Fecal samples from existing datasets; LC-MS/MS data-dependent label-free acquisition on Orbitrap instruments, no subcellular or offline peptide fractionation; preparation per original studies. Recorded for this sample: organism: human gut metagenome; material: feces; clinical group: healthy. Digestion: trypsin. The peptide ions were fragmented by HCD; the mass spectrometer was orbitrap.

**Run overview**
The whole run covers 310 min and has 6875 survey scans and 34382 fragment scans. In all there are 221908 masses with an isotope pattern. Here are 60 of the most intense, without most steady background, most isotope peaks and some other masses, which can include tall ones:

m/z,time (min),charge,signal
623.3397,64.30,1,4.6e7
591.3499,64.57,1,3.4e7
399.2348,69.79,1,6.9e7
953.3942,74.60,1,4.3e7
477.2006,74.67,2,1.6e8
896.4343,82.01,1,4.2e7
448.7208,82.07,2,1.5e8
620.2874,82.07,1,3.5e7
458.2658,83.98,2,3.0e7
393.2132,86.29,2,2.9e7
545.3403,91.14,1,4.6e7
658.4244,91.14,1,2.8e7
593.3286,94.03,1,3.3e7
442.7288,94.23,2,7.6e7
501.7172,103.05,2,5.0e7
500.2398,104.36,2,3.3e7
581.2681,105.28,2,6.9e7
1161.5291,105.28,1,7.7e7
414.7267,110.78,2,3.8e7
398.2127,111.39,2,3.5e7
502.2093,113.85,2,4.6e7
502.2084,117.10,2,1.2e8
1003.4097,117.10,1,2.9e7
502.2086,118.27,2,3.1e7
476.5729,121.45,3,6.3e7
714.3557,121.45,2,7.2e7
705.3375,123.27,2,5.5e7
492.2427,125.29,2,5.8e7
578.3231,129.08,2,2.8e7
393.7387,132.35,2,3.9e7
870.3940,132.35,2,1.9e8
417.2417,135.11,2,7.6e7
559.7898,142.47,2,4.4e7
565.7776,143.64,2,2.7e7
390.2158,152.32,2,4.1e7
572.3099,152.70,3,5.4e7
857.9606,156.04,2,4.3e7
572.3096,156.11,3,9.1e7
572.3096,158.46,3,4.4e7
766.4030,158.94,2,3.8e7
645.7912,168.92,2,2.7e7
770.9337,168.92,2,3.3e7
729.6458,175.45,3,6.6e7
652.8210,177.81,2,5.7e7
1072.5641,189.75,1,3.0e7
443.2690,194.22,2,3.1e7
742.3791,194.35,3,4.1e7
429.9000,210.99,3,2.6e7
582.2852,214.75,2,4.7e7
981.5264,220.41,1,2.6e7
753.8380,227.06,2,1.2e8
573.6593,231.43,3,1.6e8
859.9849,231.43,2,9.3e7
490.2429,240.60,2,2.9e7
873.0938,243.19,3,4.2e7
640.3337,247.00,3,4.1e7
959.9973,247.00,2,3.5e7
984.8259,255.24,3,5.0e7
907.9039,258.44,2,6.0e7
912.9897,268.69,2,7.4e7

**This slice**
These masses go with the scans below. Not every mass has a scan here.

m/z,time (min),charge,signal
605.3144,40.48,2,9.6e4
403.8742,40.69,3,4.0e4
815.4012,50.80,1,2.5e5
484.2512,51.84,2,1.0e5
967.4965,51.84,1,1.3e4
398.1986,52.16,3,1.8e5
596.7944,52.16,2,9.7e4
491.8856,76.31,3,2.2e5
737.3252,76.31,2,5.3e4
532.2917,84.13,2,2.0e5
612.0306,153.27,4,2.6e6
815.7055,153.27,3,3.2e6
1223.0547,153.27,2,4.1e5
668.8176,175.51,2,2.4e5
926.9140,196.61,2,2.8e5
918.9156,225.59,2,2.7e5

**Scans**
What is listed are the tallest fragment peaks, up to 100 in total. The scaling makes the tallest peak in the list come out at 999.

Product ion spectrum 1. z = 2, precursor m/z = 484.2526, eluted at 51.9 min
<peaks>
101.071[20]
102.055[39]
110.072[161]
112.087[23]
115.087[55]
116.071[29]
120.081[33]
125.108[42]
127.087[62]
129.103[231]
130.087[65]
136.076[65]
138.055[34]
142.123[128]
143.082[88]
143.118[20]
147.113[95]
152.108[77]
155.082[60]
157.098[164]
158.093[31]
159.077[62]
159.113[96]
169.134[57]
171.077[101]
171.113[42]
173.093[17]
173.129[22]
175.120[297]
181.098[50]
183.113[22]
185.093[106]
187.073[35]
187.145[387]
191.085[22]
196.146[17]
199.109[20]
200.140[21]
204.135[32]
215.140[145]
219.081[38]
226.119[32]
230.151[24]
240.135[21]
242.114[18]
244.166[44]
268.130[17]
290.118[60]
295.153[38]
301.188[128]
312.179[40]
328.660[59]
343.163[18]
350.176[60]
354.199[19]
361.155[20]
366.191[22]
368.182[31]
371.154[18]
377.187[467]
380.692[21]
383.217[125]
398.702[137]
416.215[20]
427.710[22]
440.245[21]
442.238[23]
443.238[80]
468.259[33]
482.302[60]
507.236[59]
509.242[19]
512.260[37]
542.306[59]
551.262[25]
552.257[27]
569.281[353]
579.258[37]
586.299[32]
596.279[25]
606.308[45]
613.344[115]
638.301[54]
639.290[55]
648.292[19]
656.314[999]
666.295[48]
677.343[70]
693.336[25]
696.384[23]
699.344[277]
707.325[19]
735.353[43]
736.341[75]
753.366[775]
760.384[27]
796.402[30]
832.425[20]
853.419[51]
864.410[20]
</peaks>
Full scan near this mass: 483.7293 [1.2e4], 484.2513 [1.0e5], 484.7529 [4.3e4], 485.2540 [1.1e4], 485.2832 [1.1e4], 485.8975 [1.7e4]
Fragment ions: y1 (175.120) | y2 (312.179) | y3 (383.217) | y4 (512.260) | y5 (569.281) | y6^2 (328.660) | y7 (753.366) | y7^2 (377.187) | y8^2 (427.710) | b2 (215.140) | y1-NH3 (158.093) | y2-NH3 (295.153) | y3-NH3 (366.191) | y5-NH3 (552.257) | y6-H2O (638.301) | y6-NH3 (639.290) | y7-H2O (735.353) | y7-NH3 (736.341) | y7-H2O^2 (368.182) | a2 (187.145) | int. PS-CO (157.098) | int. GE-CO (159.077) | int. TP-CO (171.113) | int. TP-H2O (181.098) | int. PS (185.093) | int. GE (187.073) | int. TP (199.109) | int. PSG (242.114) | int. TPSG (343.163) | int. PSGEAH (579.258) | E immonium (102.055) | H immonium (110.072) | R-NH3 immonium (112.087)
First choice: LTPSGEAHR
Certainty: confident
Could also be: nothing close

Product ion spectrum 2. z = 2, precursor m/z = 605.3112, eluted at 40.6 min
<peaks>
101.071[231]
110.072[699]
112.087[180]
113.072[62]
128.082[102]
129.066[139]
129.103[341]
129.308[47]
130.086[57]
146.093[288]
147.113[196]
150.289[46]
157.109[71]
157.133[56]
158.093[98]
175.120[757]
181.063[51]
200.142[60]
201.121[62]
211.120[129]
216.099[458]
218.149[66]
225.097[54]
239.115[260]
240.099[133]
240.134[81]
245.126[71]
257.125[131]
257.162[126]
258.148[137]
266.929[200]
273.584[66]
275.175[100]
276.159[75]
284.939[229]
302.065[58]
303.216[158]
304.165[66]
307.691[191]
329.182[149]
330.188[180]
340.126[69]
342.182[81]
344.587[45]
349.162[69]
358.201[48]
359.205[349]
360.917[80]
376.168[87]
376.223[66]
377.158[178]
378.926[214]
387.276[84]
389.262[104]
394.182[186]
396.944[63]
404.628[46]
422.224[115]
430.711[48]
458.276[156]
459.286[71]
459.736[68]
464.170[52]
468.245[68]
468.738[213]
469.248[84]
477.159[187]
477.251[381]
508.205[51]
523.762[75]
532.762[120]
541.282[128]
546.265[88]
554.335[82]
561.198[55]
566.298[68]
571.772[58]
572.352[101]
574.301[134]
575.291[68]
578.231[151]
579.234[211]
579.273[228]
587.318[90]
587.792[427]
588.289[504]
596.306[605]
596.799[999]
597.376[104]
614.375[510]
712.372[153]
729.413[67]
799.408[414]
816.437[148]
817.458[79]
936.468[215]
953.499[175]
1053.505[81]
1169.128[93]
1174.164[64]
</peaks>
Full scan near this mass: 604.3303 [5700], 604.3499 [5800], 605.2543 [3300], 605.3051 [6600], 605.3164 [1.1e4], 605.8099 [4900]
Fragment ions: y1 (175.120) | y3 (359.205) | y5 (614.375) | y5^2 (307.691) | y7 (816.437) | y8 (953.499) | y8^2 (477.251) | y9^2 (541.282) | b2 (257.125) | b3 (394.182) | y1-H2O (157.109) | y1-NH3 (158.093) | y2-NH3 (245.126) | y3-NH3 (342.182) | y6-NH3 (712.372) | y7-NH3 (799.408) | y8-NH3 (936.468) | y8-H2O^2 (468.245) | y8-NH3^2 (468.738) | y9-NH3^2 (532.762) | b2-H2O (239.115) | b2-NH3 (240.099) | b3-NH3 (377.158) | b5-H2O (578.231) | a1 (101.071) | precursor-H2O^2 (596.306) | precursor-NH3^2 (596.799) | int. HS (225.097) | int. HSD (340.126) | H immonium (110.072) | R-NH3 immonium (112.087)
First choice: QQHSDVRPSR
Certainty: confident
Could also be: nothing close

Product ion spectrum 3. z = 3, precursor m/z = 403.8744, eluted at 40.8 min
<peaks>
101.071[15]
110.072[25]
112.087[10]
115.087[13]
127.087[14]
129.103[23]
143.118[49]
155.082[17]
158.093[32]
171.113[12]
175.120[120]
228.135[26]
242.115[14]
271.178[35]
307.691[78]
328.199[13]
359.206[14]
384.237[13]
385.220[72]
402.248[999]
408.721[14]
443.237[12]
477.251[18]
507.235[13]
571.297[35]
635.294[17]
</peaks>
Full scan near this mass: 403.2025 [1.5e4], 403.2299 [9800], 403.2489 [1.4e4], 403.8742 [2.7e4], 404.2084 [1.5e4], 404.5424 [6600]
Same neutral mass as scan 2, in a different charge state and at about the same time. Recurring here: that scan's y1, y3, y5^2 and y8^2.
Fragment ions: y1 (175.120) | y3 (359.206) | y5^2 (307.691) | y7^2 (408.721) | y8^2 (477.251) | y1-NH3 (158.093) | a1 (101.071) | H immonium (110.072) | R-NH3 immonium (112.087)
First choice: QQHSDVRPSR
Certainty: confident
Could also be: nothing close

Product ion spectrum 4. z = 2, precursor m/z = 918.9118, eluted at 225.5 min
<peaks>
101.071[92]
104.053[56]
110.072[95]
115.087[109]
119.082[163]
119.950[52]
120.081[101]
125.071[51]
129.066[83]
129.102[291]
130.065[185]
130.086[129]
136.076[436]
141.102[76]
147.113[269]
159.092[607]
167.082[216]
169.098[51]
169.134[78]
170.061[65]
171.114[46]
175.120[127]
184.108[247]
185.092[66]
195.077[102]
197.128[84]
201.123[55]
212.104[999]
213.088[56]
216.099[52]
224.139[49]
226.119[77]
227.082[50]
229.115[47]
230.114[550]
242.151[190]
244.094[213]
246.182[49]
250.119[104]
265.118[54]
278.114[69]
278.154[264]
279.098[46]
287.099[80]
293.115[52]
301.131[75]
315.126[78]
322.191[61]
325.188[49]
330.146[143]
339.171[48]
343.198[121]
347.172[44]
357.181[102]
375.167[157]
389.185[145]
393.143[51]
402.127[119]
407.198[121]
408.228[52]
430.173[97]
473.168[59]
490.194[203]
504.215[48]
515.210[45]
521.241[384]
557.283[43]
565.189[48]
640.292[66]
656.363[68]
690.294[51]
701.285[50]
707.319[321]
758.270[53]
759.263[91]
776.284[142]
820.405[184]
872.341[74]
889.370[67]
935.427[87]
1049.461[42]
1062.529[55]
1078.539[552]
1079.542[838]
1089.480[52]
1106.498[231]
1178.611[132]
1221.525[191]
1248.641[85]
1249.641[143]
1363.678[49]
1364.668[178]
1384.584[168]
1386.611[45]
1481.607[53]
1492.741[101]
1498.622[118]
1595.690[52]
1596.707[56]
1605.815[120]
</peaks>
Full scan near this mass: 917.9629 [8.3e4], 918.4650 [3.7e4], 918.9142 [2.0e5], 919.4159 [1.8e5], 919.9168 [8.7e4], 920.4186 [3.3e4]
Fragment ions: y1 (147.113) | y2 (278.154) | y3 (407.198) | y4 (521.241) | y5 (707.319) | y6 (820.405) | y7 (935.427) | y9 (1106.498) | y10 (1221.525) | y11 (1384.584) | y12 (1498.622) | y13 (1595.690) | b2 (129.066) | b3 (242.151) | y1-H2O (129.102) | y1-NH3 (130.086) | y3-H2O (389.185) | y4-NH3 (504.215) | y5-NH3 (690.294) | y9-NH3 (1089.480) | y12-NH3 (1481.607) | b3-H2O (224.139) | a2 (101.071) | int. DGN (287.099) | int. LPN (325.188) | int. PNY (375.167) | int. NYD (393.143) | int. DGND (402.127) | int. WNE (430.173) | int. PNYD (490.194) | M immonium (104.053) | Y immonium (136.076) | W immonium (159.092) | y13 13C (1596.707)
First choice: AGLPNYDGNDLWNEMK
Certainty: confident
Could also be: nothing close
Likely interfering peptide: TQLQDAVPMTLGQEFR (2+), giving y1 (175.120) | b2 (230.114) | y2 (322.191) | b3 (343.198) | y9 (1078.539) | y11 (1248.641) | y12 (1363.678)

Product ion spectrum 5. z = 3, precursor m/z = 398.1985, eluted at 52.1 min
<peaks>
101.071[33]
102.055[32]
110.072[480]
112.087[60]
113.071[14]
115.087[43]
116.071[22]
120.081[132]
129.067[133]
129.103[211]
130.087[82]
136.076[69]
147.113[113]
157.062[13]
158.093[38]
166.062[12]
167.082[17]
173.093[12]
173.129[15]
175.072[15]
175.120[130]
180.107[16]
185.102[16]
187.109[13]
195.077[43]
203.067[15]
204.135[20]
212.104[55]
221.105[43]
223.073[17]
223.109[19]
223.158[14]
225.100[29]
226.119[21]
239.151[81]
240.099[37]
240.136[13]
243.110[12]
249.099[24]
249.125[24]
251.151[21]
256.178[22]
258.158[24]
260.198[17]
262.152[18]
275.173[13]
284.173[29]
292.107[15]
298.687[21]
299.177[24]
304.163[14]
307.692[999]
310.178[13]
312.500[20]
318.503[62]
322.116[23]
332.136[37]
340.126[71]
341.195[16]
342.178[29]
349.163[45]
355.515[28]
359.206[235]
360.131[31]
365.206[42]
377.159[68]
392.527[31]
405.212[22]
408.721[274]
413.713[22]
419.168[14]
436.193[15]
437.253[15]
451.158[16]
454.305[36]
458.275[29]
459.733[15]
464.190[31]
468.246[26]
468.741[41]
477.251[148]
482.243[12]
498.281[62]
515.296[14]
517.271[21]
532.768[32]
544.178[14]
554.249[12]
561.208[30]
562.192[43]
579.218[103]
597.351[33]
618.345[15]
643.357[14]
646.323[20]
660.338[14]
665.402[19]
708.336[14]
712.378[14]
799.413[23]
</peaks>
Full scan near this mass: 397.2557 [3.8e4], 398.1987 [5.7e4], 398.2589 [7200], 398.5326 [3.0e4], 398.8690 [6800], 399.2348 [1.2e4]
Compared with scan 3, the neutral mass is about 17.03 Da lighter. Shared peaks include scan 3's y1, y3, y5^2, y7^2 and y8^2.
Fragment ions: y1 (175.120) | y2 (262.152) | y3 (359.206) | y3^2 (180.107) | y4^2 (258.158) | y5^2 (307.692) | y6^2 (365.206) | y7^2 (408.721) | y8^2 (477.251) | y8^3 (318.503) | b2 (240.099) | b3 (377.159) | b4 (464.190) | b5 (579.218) | y1-NH3 (158.093) | y3-H2O (341.195) | y3-NH3 (342.178) | y4-NH3 (498.281) | y5-NH3 (597.351) | y5-H2O^2 (298.687) | y5-NH3^2 (299.177) | y6-NH3 (712.378) | y7-NH3 (799.413) | y8-H2O^2 (468.246) | y8-NH3^2 (468.741) | y9-NH3^2 (532.768) | b2-NH3 (223.073) | b3-NH3 (360.131) | b5-H2O (561.208) | b5-NH3 (562.192) | a2 (212.104) | a3 (349.163) | a4 (436.193) | precursor-NH3^3 (392.527) | int. SD-CO (175.072) | int. SD (203.067) | int. HS (225.100) | int. VR (256.178) | int. HSD-H2O (322.116) | int. HSD (340.126) | Q immonium (101.071) | H immonium (110.072) | R-NH3 immonium (112.087)
First choice: [Gln->pyro-Glu]-QQHSDVRPSR
Certainty: confident
Could also be: nothing close

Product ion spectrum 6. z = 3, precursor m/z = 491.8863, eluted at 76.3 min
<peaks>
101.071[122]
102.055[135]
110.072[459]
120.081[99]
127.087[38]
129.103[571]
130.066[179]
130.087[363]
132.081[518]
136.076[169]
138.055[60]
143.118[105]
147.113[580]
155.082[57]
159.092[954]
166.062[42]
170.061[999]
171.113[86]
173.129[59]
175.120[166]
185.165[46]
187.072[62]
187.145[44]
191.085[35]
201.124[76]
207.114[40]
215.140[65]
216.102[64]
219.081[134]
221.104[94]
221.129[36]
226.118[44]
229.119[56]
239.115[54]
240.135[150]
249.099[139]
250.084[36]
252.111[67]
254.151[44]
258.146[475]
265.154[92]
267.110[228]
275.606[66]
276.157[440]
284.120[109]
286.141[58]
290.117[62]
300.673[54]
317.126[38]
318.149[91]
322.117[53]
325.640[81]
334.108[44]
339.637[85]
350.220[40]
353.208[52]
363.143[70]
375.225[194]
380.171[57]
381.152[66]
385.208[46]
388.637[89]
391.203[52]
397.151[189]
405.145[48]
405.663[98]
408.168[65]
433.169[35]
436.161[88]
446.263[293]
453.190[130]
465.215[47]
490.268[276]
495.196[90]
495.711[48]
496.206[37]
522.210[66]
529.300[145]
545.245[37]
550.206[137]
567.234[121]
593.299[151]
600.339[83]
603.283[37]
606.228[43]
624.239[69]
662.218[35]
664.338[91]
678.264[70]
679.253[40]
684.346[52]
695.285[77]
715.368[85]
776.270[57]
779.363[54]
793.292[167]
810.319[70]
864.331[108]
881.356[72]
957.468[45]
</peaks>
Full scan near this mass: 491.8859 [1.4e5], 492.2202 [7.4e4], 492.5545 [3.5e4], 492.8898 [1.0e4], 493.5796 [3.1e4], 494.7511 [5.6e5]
Fragment ions: y1 (147.113) | y2 (276.157) | y3 (375.225) | y4 (446.263) | y5 (593.299) | y6 (664.338) | y7 (779.363) | b3 (453.190) | b4 (567.234) | b4^2 (284.120) | b6 (810.319) | b6^2 (405.663) | b7 (881.356) | y1-H2O (129.103) | y1-NH3 (130.087) | y2-H2O (258.146) | y5-CH4SO (529.300) | y6-CH4SO (600.339) | y7-CH4SO (715.368) | y9-CH4SO (957.468) | b4-NH3^2 (275.606) | b5-NH3 (678.264) | b5-NH3^2 (339.637) | b6-NH3 (793.292) | b6-NH3^2 (397.151) | b7-NH3 (864.331) | int. AV-CO (143.118) | int. AV (171.113) | int. DA (187.072) | int. AM[Oxidation]-CO (191.085) | int. VE-CO (201.124) | int. AM[Oxidation] (219.081) | int. VE (229.119) | int. EH-CO (239.115) | int. EH-H2O (249.099) | int. HN (252.111) | int. EH (267.110) | int. AM[Oxidation]A (290.117) | int. M[Oxidation]AV (318.149) | int. DAM[Oxidation] (334.108) | int. EHN-H2O (363.143) | int. HNQ (380.171) | int. EHN (381.152) | int. DAM[Oxidation]A (405.145) | int. HNQD (495.196) | Q immonium (101.071) | E immonium (102.055) | H immonium (110.072) | W immonium (159.092)
First choice: WEHNQDAM[Oxidation]AVEK
Certainty: confident
Could also be: nothing close

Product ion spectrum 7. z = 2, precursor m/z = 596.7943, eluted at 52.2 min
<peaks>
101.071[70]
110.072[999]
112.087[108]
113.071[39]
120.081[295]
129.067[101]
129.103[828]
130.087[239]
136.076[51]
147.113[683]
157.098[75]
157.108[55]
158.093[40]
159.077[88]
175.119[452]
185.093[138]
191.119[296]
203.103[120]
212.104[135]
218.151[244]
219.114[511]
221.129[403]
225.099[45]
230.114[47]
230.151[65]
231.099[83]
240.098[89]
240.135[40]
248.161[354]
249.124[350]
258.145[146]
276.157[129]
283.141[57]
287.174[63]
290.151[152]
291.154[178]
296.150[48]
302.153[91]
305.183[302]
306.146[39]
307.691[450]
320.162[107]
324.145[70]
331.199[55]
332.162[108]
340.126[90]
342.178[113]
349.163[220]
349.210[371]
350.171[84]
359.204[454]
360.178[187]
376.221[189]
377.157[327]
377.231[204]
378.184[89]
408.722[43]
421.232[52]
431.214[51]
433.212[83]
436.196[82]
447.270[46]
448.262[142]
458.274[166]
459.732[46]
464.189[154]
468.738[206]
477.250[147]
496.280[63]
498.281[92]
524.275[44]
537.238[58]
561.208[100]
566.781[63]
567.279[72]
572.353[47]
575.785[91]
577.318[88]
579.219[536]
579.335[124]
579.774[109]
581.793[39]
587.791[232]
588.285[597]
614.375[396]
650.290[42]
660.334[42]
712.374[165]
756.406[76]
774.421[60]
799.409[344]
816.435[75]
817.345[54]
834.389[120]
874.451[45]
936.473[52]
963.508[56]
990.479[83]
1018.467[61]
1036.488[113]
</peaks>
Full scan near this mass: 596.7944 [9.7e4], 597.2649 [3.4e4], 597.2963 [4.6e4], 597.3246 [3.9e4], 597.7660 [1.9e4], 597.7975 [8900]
Same neutral mass as scan 5, in a different charge state and at about the same time. Shared peaks include that scan's b3, b4, b5, y1, y3, y5^2, y7^2 and y8^2.
Fragment ions: y1 (175.119) | y3 (359.204) | y5 (614.375) | y5^2 (307.691) | y7 (816.435) | y7^2 (408.722) | y8^2 (477.250) | b2 (240.098) | b3 (377.157) | b4 (464.189) | b5 (579.219) | b7 (834.389) | b9 (1018.467) | y1-H2O (157.108) | y1-NH3 (158.093) | y3-NH3 (342.178) | y4-NH3 (498.281) | y6-NH3 (712.374) | y7-NH3 (799.409) | y8-NH3 (936.473) | y8-NH3^2 (468.738) | b5-H2O (561.208) | a2 (212.104) | a3 (349.163) | a4 (436.196) | a9 (990.479) | precursor-H2O^2 (587.791) | precursor-NH3^2 (588.285) | int. HSD (340.126) | Q immonium (101.071) | H immonium (110.072) | R-NH3 immonium (112.087)
First choice: [Gln->pyro-Glu]-QQHSDVRPSR
Certainty: confident
Could also be: nothing close

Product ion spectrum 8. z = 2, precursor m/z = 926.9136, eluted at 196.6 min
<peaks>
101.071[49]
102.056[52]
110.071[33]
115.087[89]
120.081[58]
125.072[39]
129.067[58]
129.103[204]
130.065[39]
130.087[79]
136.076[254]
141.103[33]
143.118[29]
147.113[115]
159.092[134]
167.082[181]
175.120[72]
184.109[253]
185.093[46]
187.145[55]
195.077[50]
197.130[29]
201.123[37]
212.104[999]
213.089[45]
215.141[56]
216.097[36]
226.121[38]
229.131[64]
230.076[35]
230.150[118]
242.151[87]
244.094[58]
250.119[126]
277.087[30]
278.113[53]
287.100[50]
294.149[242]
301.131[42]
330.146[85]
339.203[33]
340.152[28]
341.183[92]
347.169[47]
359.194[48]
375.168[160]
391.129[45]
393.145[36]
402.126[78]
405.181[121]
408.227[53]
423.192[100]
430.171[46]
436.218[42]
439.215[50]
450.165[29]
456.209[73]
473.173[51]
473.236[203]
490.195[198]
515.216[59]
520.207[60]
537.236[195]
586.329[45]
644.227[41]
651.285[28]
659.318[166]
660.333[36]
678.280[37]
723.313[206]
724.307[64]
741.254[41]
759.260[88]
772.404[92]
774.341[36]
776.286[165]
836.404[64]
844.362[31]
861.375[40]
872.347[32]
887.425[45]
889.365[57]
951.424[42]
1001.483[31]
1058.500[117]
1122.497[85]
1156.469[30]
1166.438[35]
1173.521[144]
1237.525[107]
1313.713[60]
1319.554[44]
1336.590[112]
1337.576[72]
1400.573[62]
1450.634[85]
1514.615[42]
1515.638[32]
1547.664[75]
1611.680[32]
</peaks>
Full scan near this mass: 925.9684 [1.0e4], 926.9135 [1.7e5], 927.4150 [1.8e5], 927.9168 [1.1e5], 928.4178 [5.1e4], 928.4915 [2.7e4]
Compared with scan 4, the neutral mass is about 16.00 Da heavier. Shared peaks include that scan's b2, b3 and y1. Shifted by that mass: that scan's y2 to 294.149, y3 to 423.192, y4 to 537.236, y5 to 723.313, y6 to 836.404.
Fragment ions: y1 (147.113) | y2 (294.149) | y3 (423.192) | y4 (537.236) | y5 (723.313) | y6 (836.404) | y7 (951.424) | y9 (1122.497) | y10 (1237.525) | y11 (1400.573) | y12 (1514.615) | y13 (1611.680) | b2 (129.067) | b3 (242.151) | b4 (339.203) | y1-H2O (129.103) | y1-NH3 (130.087) | y2-CH4SO (230.150) | y3-CH4SO (359.194) | y3-H2O (405.181) | y4-CH4SO (473.236) | y4-NH3 (520.207) | y5-CH4SO (659.318) | y6-CH4SO (772.404) | y7-CH4SO (887.425) | y9-CH4SO (1058.500) | y10-CH4SO (1173.521) | y11-CH4SO (1336.590) | y12-CH4SO (1450.634) | b5-NH3 (436.218) | a2 (101.071) | int. DGN (287.100) | int. PNY (375.168) | int. NEM[Oxidation] (391.129) | int. NYD (393.145) | int. DGND (402.126) | int. WNE (430.171) | int. NYDG (450.165) | int. PNYD (490.195) | E immonium (102.056) | Y immonium (136.076) | W immonium (159.092)
First choice: AGLPNYDGNDLWNEM[Oxidation]K
Certainty: confident
Could also be: nothing close

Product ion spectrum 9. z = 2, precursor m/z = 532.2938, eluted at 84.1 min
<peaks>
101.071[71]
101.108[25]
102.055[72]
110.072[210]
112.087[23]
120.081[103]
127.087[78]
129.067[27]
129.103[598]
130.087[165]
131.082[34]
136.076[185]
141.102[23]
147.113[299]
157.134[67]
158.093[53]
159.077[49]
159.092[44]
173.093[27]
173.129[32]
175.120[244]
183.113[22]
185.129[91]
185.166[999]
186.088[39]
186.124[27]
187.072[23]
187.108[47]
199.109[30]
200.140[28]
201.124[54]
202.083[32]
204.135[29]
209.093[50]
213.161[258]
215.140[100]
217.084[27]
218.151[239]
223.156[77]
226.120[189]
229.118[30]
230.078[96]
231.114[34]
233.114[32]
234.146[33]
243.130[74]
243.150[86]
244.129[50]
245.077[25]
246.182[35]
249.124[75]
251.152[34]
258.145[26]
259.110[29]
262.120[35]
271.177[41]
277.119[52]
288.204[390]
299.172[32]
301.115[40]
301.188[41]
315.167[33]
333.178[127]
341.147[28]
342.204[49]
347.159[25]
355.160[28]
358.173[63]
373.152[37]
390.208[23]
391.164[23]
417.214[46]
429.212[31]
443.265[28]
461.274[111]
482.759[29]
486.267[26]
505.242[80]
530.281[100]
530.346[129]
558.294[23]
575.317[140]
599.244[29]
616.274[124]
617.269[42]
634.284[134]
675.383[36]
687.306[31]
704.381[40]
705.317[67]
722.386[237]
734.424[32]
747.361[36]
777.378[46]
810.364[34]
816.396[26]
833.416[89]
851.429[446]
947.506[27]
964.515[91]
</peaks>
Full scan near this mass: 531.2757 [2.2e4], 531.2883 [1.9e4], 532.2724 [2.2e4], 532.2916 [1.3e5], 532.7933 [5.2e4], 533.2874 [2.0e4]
Fragment ions: y1 (147.113) | y2 (218.151) | y3 (333.178) | y4 (461.274) | y5 (575.317) | y6 (722.386) | y7 (851.429) | y8 (964.515) | y8^2 (482.759) | b2 (213.161) | b3 (342.204) | y1-H2O (129.103) | y1-NH3 (130.087) | y2-H2O (200.140) | y2-NH3 (201.124) | y3-H2O (315.167) | y4-H2O (443.265) | y5-NH3 (558.294) | y6-H2O (704.381) | y7-H2O (833.416) | y7-H2O^2 (417.214) | a2 (185.166) | int. DA-CO (159.077) | int. DA (187.072) | int. KD (244.129) | int. EF-CO (249.124) | int. EF-H2O (259.110) | int. FN (262.120) | int. EF (277.119) | int. NKD (358.173) | int. EFN-H2O (373.152) | int. EFN (391.164) | int. NKDA (429.212) | int. FNKD (505.242) | K immonium (101.108) | E immonium (102.055) | F immonium (120.081)
First choice: VIEFNKDAK
Certainty: confident
Could also be: nothing close

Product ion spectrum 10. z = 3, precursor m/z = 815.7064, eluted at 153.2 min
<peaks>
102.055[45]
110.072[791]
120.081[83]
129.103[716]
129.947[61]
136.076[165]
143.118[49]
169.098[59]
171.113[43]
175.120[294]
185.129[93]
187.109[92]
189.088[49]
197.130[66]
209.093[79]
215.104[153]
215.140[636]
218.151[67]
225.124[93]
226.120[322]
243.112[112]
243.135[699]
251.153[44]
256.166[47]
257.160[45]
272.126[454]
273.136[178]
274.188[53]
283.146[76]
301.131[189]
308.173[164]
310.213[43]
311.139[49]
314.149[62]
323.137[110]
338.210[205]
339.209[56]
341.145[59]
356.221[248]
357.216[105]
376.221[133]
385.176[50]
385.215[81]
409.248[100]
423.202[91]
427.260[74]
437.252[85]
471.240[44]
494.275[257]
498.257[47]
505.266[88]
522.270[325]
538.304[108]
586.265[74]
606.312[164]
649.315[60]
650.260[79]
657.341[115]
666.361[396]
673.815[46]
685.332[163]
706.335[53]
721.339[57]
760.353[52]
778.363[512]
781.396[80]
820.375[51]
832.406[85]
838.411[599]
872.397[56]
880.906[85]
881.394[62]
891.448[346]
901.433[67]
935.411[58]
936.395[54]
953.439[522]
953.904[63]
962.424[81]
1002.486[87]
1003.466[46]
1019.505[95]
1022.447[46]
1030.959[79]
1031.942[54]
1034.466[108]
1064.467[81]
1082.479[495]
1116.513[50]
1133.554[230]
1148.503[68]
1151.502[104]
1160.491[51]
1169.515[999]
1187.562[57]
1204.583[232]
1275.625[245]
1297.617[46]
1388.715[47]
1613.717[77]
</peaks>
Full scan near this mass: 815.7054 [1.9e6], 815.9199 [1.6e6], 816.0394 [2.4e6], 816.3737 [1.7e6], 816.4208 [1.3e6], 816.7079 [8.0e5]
Fragment ions: y1 (175.120) | y2 (274.188) | y3 (437.252) | y4 (538.304) | y5 (666.361) | y6 (781.396) | y7 (838.411) | y8 (953.439) | y9 (1082.479) | y10 (1169.515) | y11 (1297.617) | y11^2 (649.315) | y12^2 (706.335) | y14 (1613.717) | y15^2 (880.906) | y16^2 (962.424) | y17^2 (1030.959) | b2 (215.104) | b3 (272.126) | b4 (385.215) | b5 (522.270) | b6 (685.332) | b7 (832.406) | b9 (1034.466) | b10 (1148.503) | y2-NH3 (257.160) | y8-H2O (935.411) | y8-NH3 (936.395) | y9-H2O (1064.467) | y10-H2O (1151.502) | y15-NH3^2 (872.397) | y16-NH3^2 (953.904) | y17-NH3^2 (1022.447) | b8-H2O (901.433) | b12-NH3^2 (673.815) | a2 (187.109) | a4 (357.216) | a5 (494.275) | a6 (657.341) | int. GL-CO (143.118) | int. GL (171.113) | int. LH (251.153) | int. HY-CO (273.136) | int. YF-CO (283.146) | int. HY (301.131) | int. GLH (308.173) | int. YF (311.139) | int. DGLH (423.202) | int. GLHY (471.240) | E immonium (102.055) | H immonium (110.072) | F immonium (120.081) | Y immonium (136.076)
First choice: VDGLHYFSDNKSEDGDQTYVR
Certainty: confident
Could also be: nothing close

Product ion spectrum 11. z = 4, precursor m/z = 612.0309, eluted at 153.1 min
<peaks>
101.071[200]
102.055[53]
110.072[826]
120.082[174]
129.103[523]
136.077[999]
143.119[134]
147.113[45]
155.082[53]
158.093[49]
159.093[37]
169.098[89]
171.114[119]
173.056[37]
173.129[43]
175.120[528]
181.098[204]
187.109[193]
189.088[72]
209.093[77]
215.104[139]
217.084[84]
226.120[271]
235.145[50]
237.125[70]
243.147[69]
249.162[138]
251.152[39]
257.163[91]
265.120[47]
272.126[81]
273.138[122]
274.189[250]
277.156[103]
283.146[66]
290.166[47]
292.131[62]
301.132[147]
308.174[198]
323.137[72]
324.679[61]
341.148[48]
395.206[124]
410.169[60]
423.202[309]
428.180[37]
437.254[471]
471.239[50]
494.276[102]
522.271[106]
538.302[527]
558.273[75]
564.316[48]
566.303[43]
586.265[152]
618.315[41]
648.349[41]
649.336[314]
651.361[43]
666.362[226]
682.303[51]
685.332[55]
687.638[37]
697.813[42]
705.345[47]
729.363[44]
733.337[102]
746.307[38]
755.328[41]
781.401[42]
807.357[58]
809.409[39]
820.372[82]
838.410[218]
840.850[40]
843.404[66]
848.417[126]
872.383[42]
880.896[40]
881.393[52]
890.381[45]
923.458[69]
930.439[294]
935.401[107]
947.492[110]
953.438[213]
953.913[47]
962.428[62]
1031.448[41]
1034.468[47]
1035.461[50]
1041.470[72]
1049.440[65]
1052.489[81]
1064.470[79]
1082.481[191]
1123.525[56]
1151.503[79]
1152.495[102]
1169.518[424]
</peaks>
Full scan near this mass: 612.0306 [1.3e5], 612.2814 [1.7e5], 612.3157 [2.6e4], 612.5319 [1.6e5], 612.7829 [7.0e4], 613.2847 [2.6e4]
The same neutral mass as scan 10, at another charge and at about the same time. Recurring here: scan 10's y4, y5, y7, y8, y9, y10, y15^2 and y16^2.
Fragment ions: y1 (175.120) | y2 (274.189) | y3 (437.254) | y4 (538.302) | y5 (666.362) | y7 (838.410) | y8 (953.438) | y9 (1082.481) | y10 (1169.518) | y14^2 (807.357) | y15^2 (880.896) | y16^2 (962.428) | y17^3 (687.638) | b2 (215.104) | b3 (272.126) | b5 (522.271) | b6 (685.332) | b9 (1034.468) | b16^2 (890.381) | y1-NH3 (158.093) | y2-NH3 (257.163) | y5-H2O (648.349) | y5-NH3 (649.336) | y5-H2O^2 (324.679) | y9-H2O (1064.470) | y10-H2O (1151.503) | y10-NH3 (1152.495) | y12-NH3^2 (697.813) | y13-NH3^2 (755.328) | y15-NH3^2 (872.383) | y16-NH3^2 (953.913) | a2 (187.109) | a5 (494.276) | int. GL-CO (143.119) | int. GL (171.114) | int. DG (173.056) | int. SE-CO (189.088) | int. SE (217.084) | int. TY-CO (237.125) | int. NK (243.147) | int. LH (251.152) | int. TY (265.120) | int. HY-CO (273.138) | int. HY (301.132) | int. GLH (308.174) | int. DGLH (423.202) | int. GLHY (471.239) | Q immonium (101.071) | E immonium (102.055) | H immonium (110.072) | F immonium (120.082) | Y immonium (136.077) | y15^2 13C (881.393)
First choice: VDGLHYFSDNKSEDGDQTYVR
Certainty: confident
Could also be: nothing close

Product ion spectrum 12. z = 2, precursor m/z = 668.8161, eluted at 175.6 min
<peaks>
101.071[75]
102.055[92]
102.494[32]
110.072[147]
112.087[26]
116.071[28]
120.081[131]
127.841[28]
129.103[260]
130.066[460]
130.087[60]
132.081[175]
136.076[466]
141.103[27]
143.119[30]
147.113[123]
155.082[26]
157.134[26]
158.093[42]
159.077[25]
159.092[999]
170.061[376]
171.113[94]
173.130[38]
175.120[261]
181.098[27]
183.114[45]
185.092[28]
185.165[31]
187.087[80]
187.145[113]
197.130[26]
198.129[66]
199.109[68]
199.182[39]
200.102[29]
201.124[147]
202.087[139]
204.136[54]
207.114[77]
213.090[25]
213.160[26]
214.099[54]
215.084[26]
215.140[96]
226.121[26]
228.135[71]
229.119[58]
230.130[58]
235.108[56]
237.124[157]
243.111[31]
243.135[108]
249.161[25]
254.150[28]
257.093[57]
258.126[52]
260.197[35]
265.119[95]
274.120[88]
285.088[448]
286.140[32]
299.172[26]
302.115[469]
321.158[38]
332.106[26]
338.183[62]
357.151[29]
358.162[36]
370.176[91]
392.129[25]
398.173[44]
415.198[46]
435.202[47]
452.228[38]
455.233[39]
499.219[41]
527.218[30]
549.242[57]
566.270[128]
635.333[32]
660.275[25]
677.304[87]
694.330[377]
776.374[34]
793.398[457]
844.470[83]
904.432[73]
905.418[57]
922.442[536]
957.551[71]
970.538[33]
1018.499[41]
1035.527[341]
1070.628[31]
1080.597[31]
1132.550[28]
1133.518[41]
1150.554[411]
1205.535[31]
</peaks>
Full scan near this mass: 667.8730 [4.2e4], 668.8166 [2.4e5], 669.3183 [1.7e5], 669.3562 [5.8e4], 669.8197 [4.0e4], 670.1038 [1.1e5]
Fragment ions: y1 (175.120) | y2 (338.183) | y3 (452.228) | y4 (566.270) | y5 (694.330) | y6 (793.398) | y7 (922.442) | y8 (1035.527) | y9 (1150.554) | b2 (302.115) | b3 (415.198) | y1-NH3 (158.093) | y2-NH3 (321.158) | y3-NH3 (435.202) | y4-NH3 (549.242) | y5-NH3 (677.304) | y6-NH3 (776.374) | y7-H2O (904.432) | y7-NH3 (905.418) | y8-NH3 (1018.499) | y9-H2O (1132.550) | y9-NH3 (1133.518) | a2 (274.120) | int. DI-CO (201.124) | int. IE-CO (215.140) | int. VQ (228.135) | int. DI (229.119) | int. QN (243.111) | int. IE (243.135) | int. QNN (357.151) | int. DIE (358.162) | Q immonium (101.071) | E immonium (102.055) | R-NH3 immonium (112.087) | Y immonium (136.076) | W immonium (159.092)
First choice: WDIEVQNNYR
Certainty: confident
Could also be: nothing close

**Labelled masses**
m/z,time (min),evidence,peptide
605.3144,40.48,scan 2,QQHSDVRPSR
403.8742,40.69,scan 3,QQHSDVRPSR
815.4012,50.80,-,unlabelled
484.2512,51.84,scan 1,LTPSGEAHR
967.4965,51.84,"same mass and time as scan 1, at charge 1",LTPSGEAHR
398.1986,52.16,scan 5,[Gln->pyro-Glu]-QQHSDVRPSR
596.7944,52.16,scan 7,[Gln->pyro-Glu]-QQHSDVRPSR
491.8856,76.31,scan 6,WEHNQDAM[Oxidation]AVEK
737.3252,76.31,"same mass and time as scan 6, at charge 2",WEHNQDAM[Oxidation]AVEK
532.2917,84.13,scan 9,VIEFNKDAK
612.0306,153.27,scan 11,VDGLHYFSDNKSEDGDQTYVR
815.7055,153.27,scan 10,VDGLHYFSDNKSEDGDQTYVR
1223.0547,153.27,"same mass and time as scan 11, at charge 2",VDGLHYFSDNKSEDGDQTYVR
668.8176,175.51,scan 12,WDIEVQNNYR
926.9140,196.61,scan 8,AGLPNYDGNDLWNEM[Oxidation]K
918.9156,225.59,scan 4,AGLPNYDGNDLWNEMK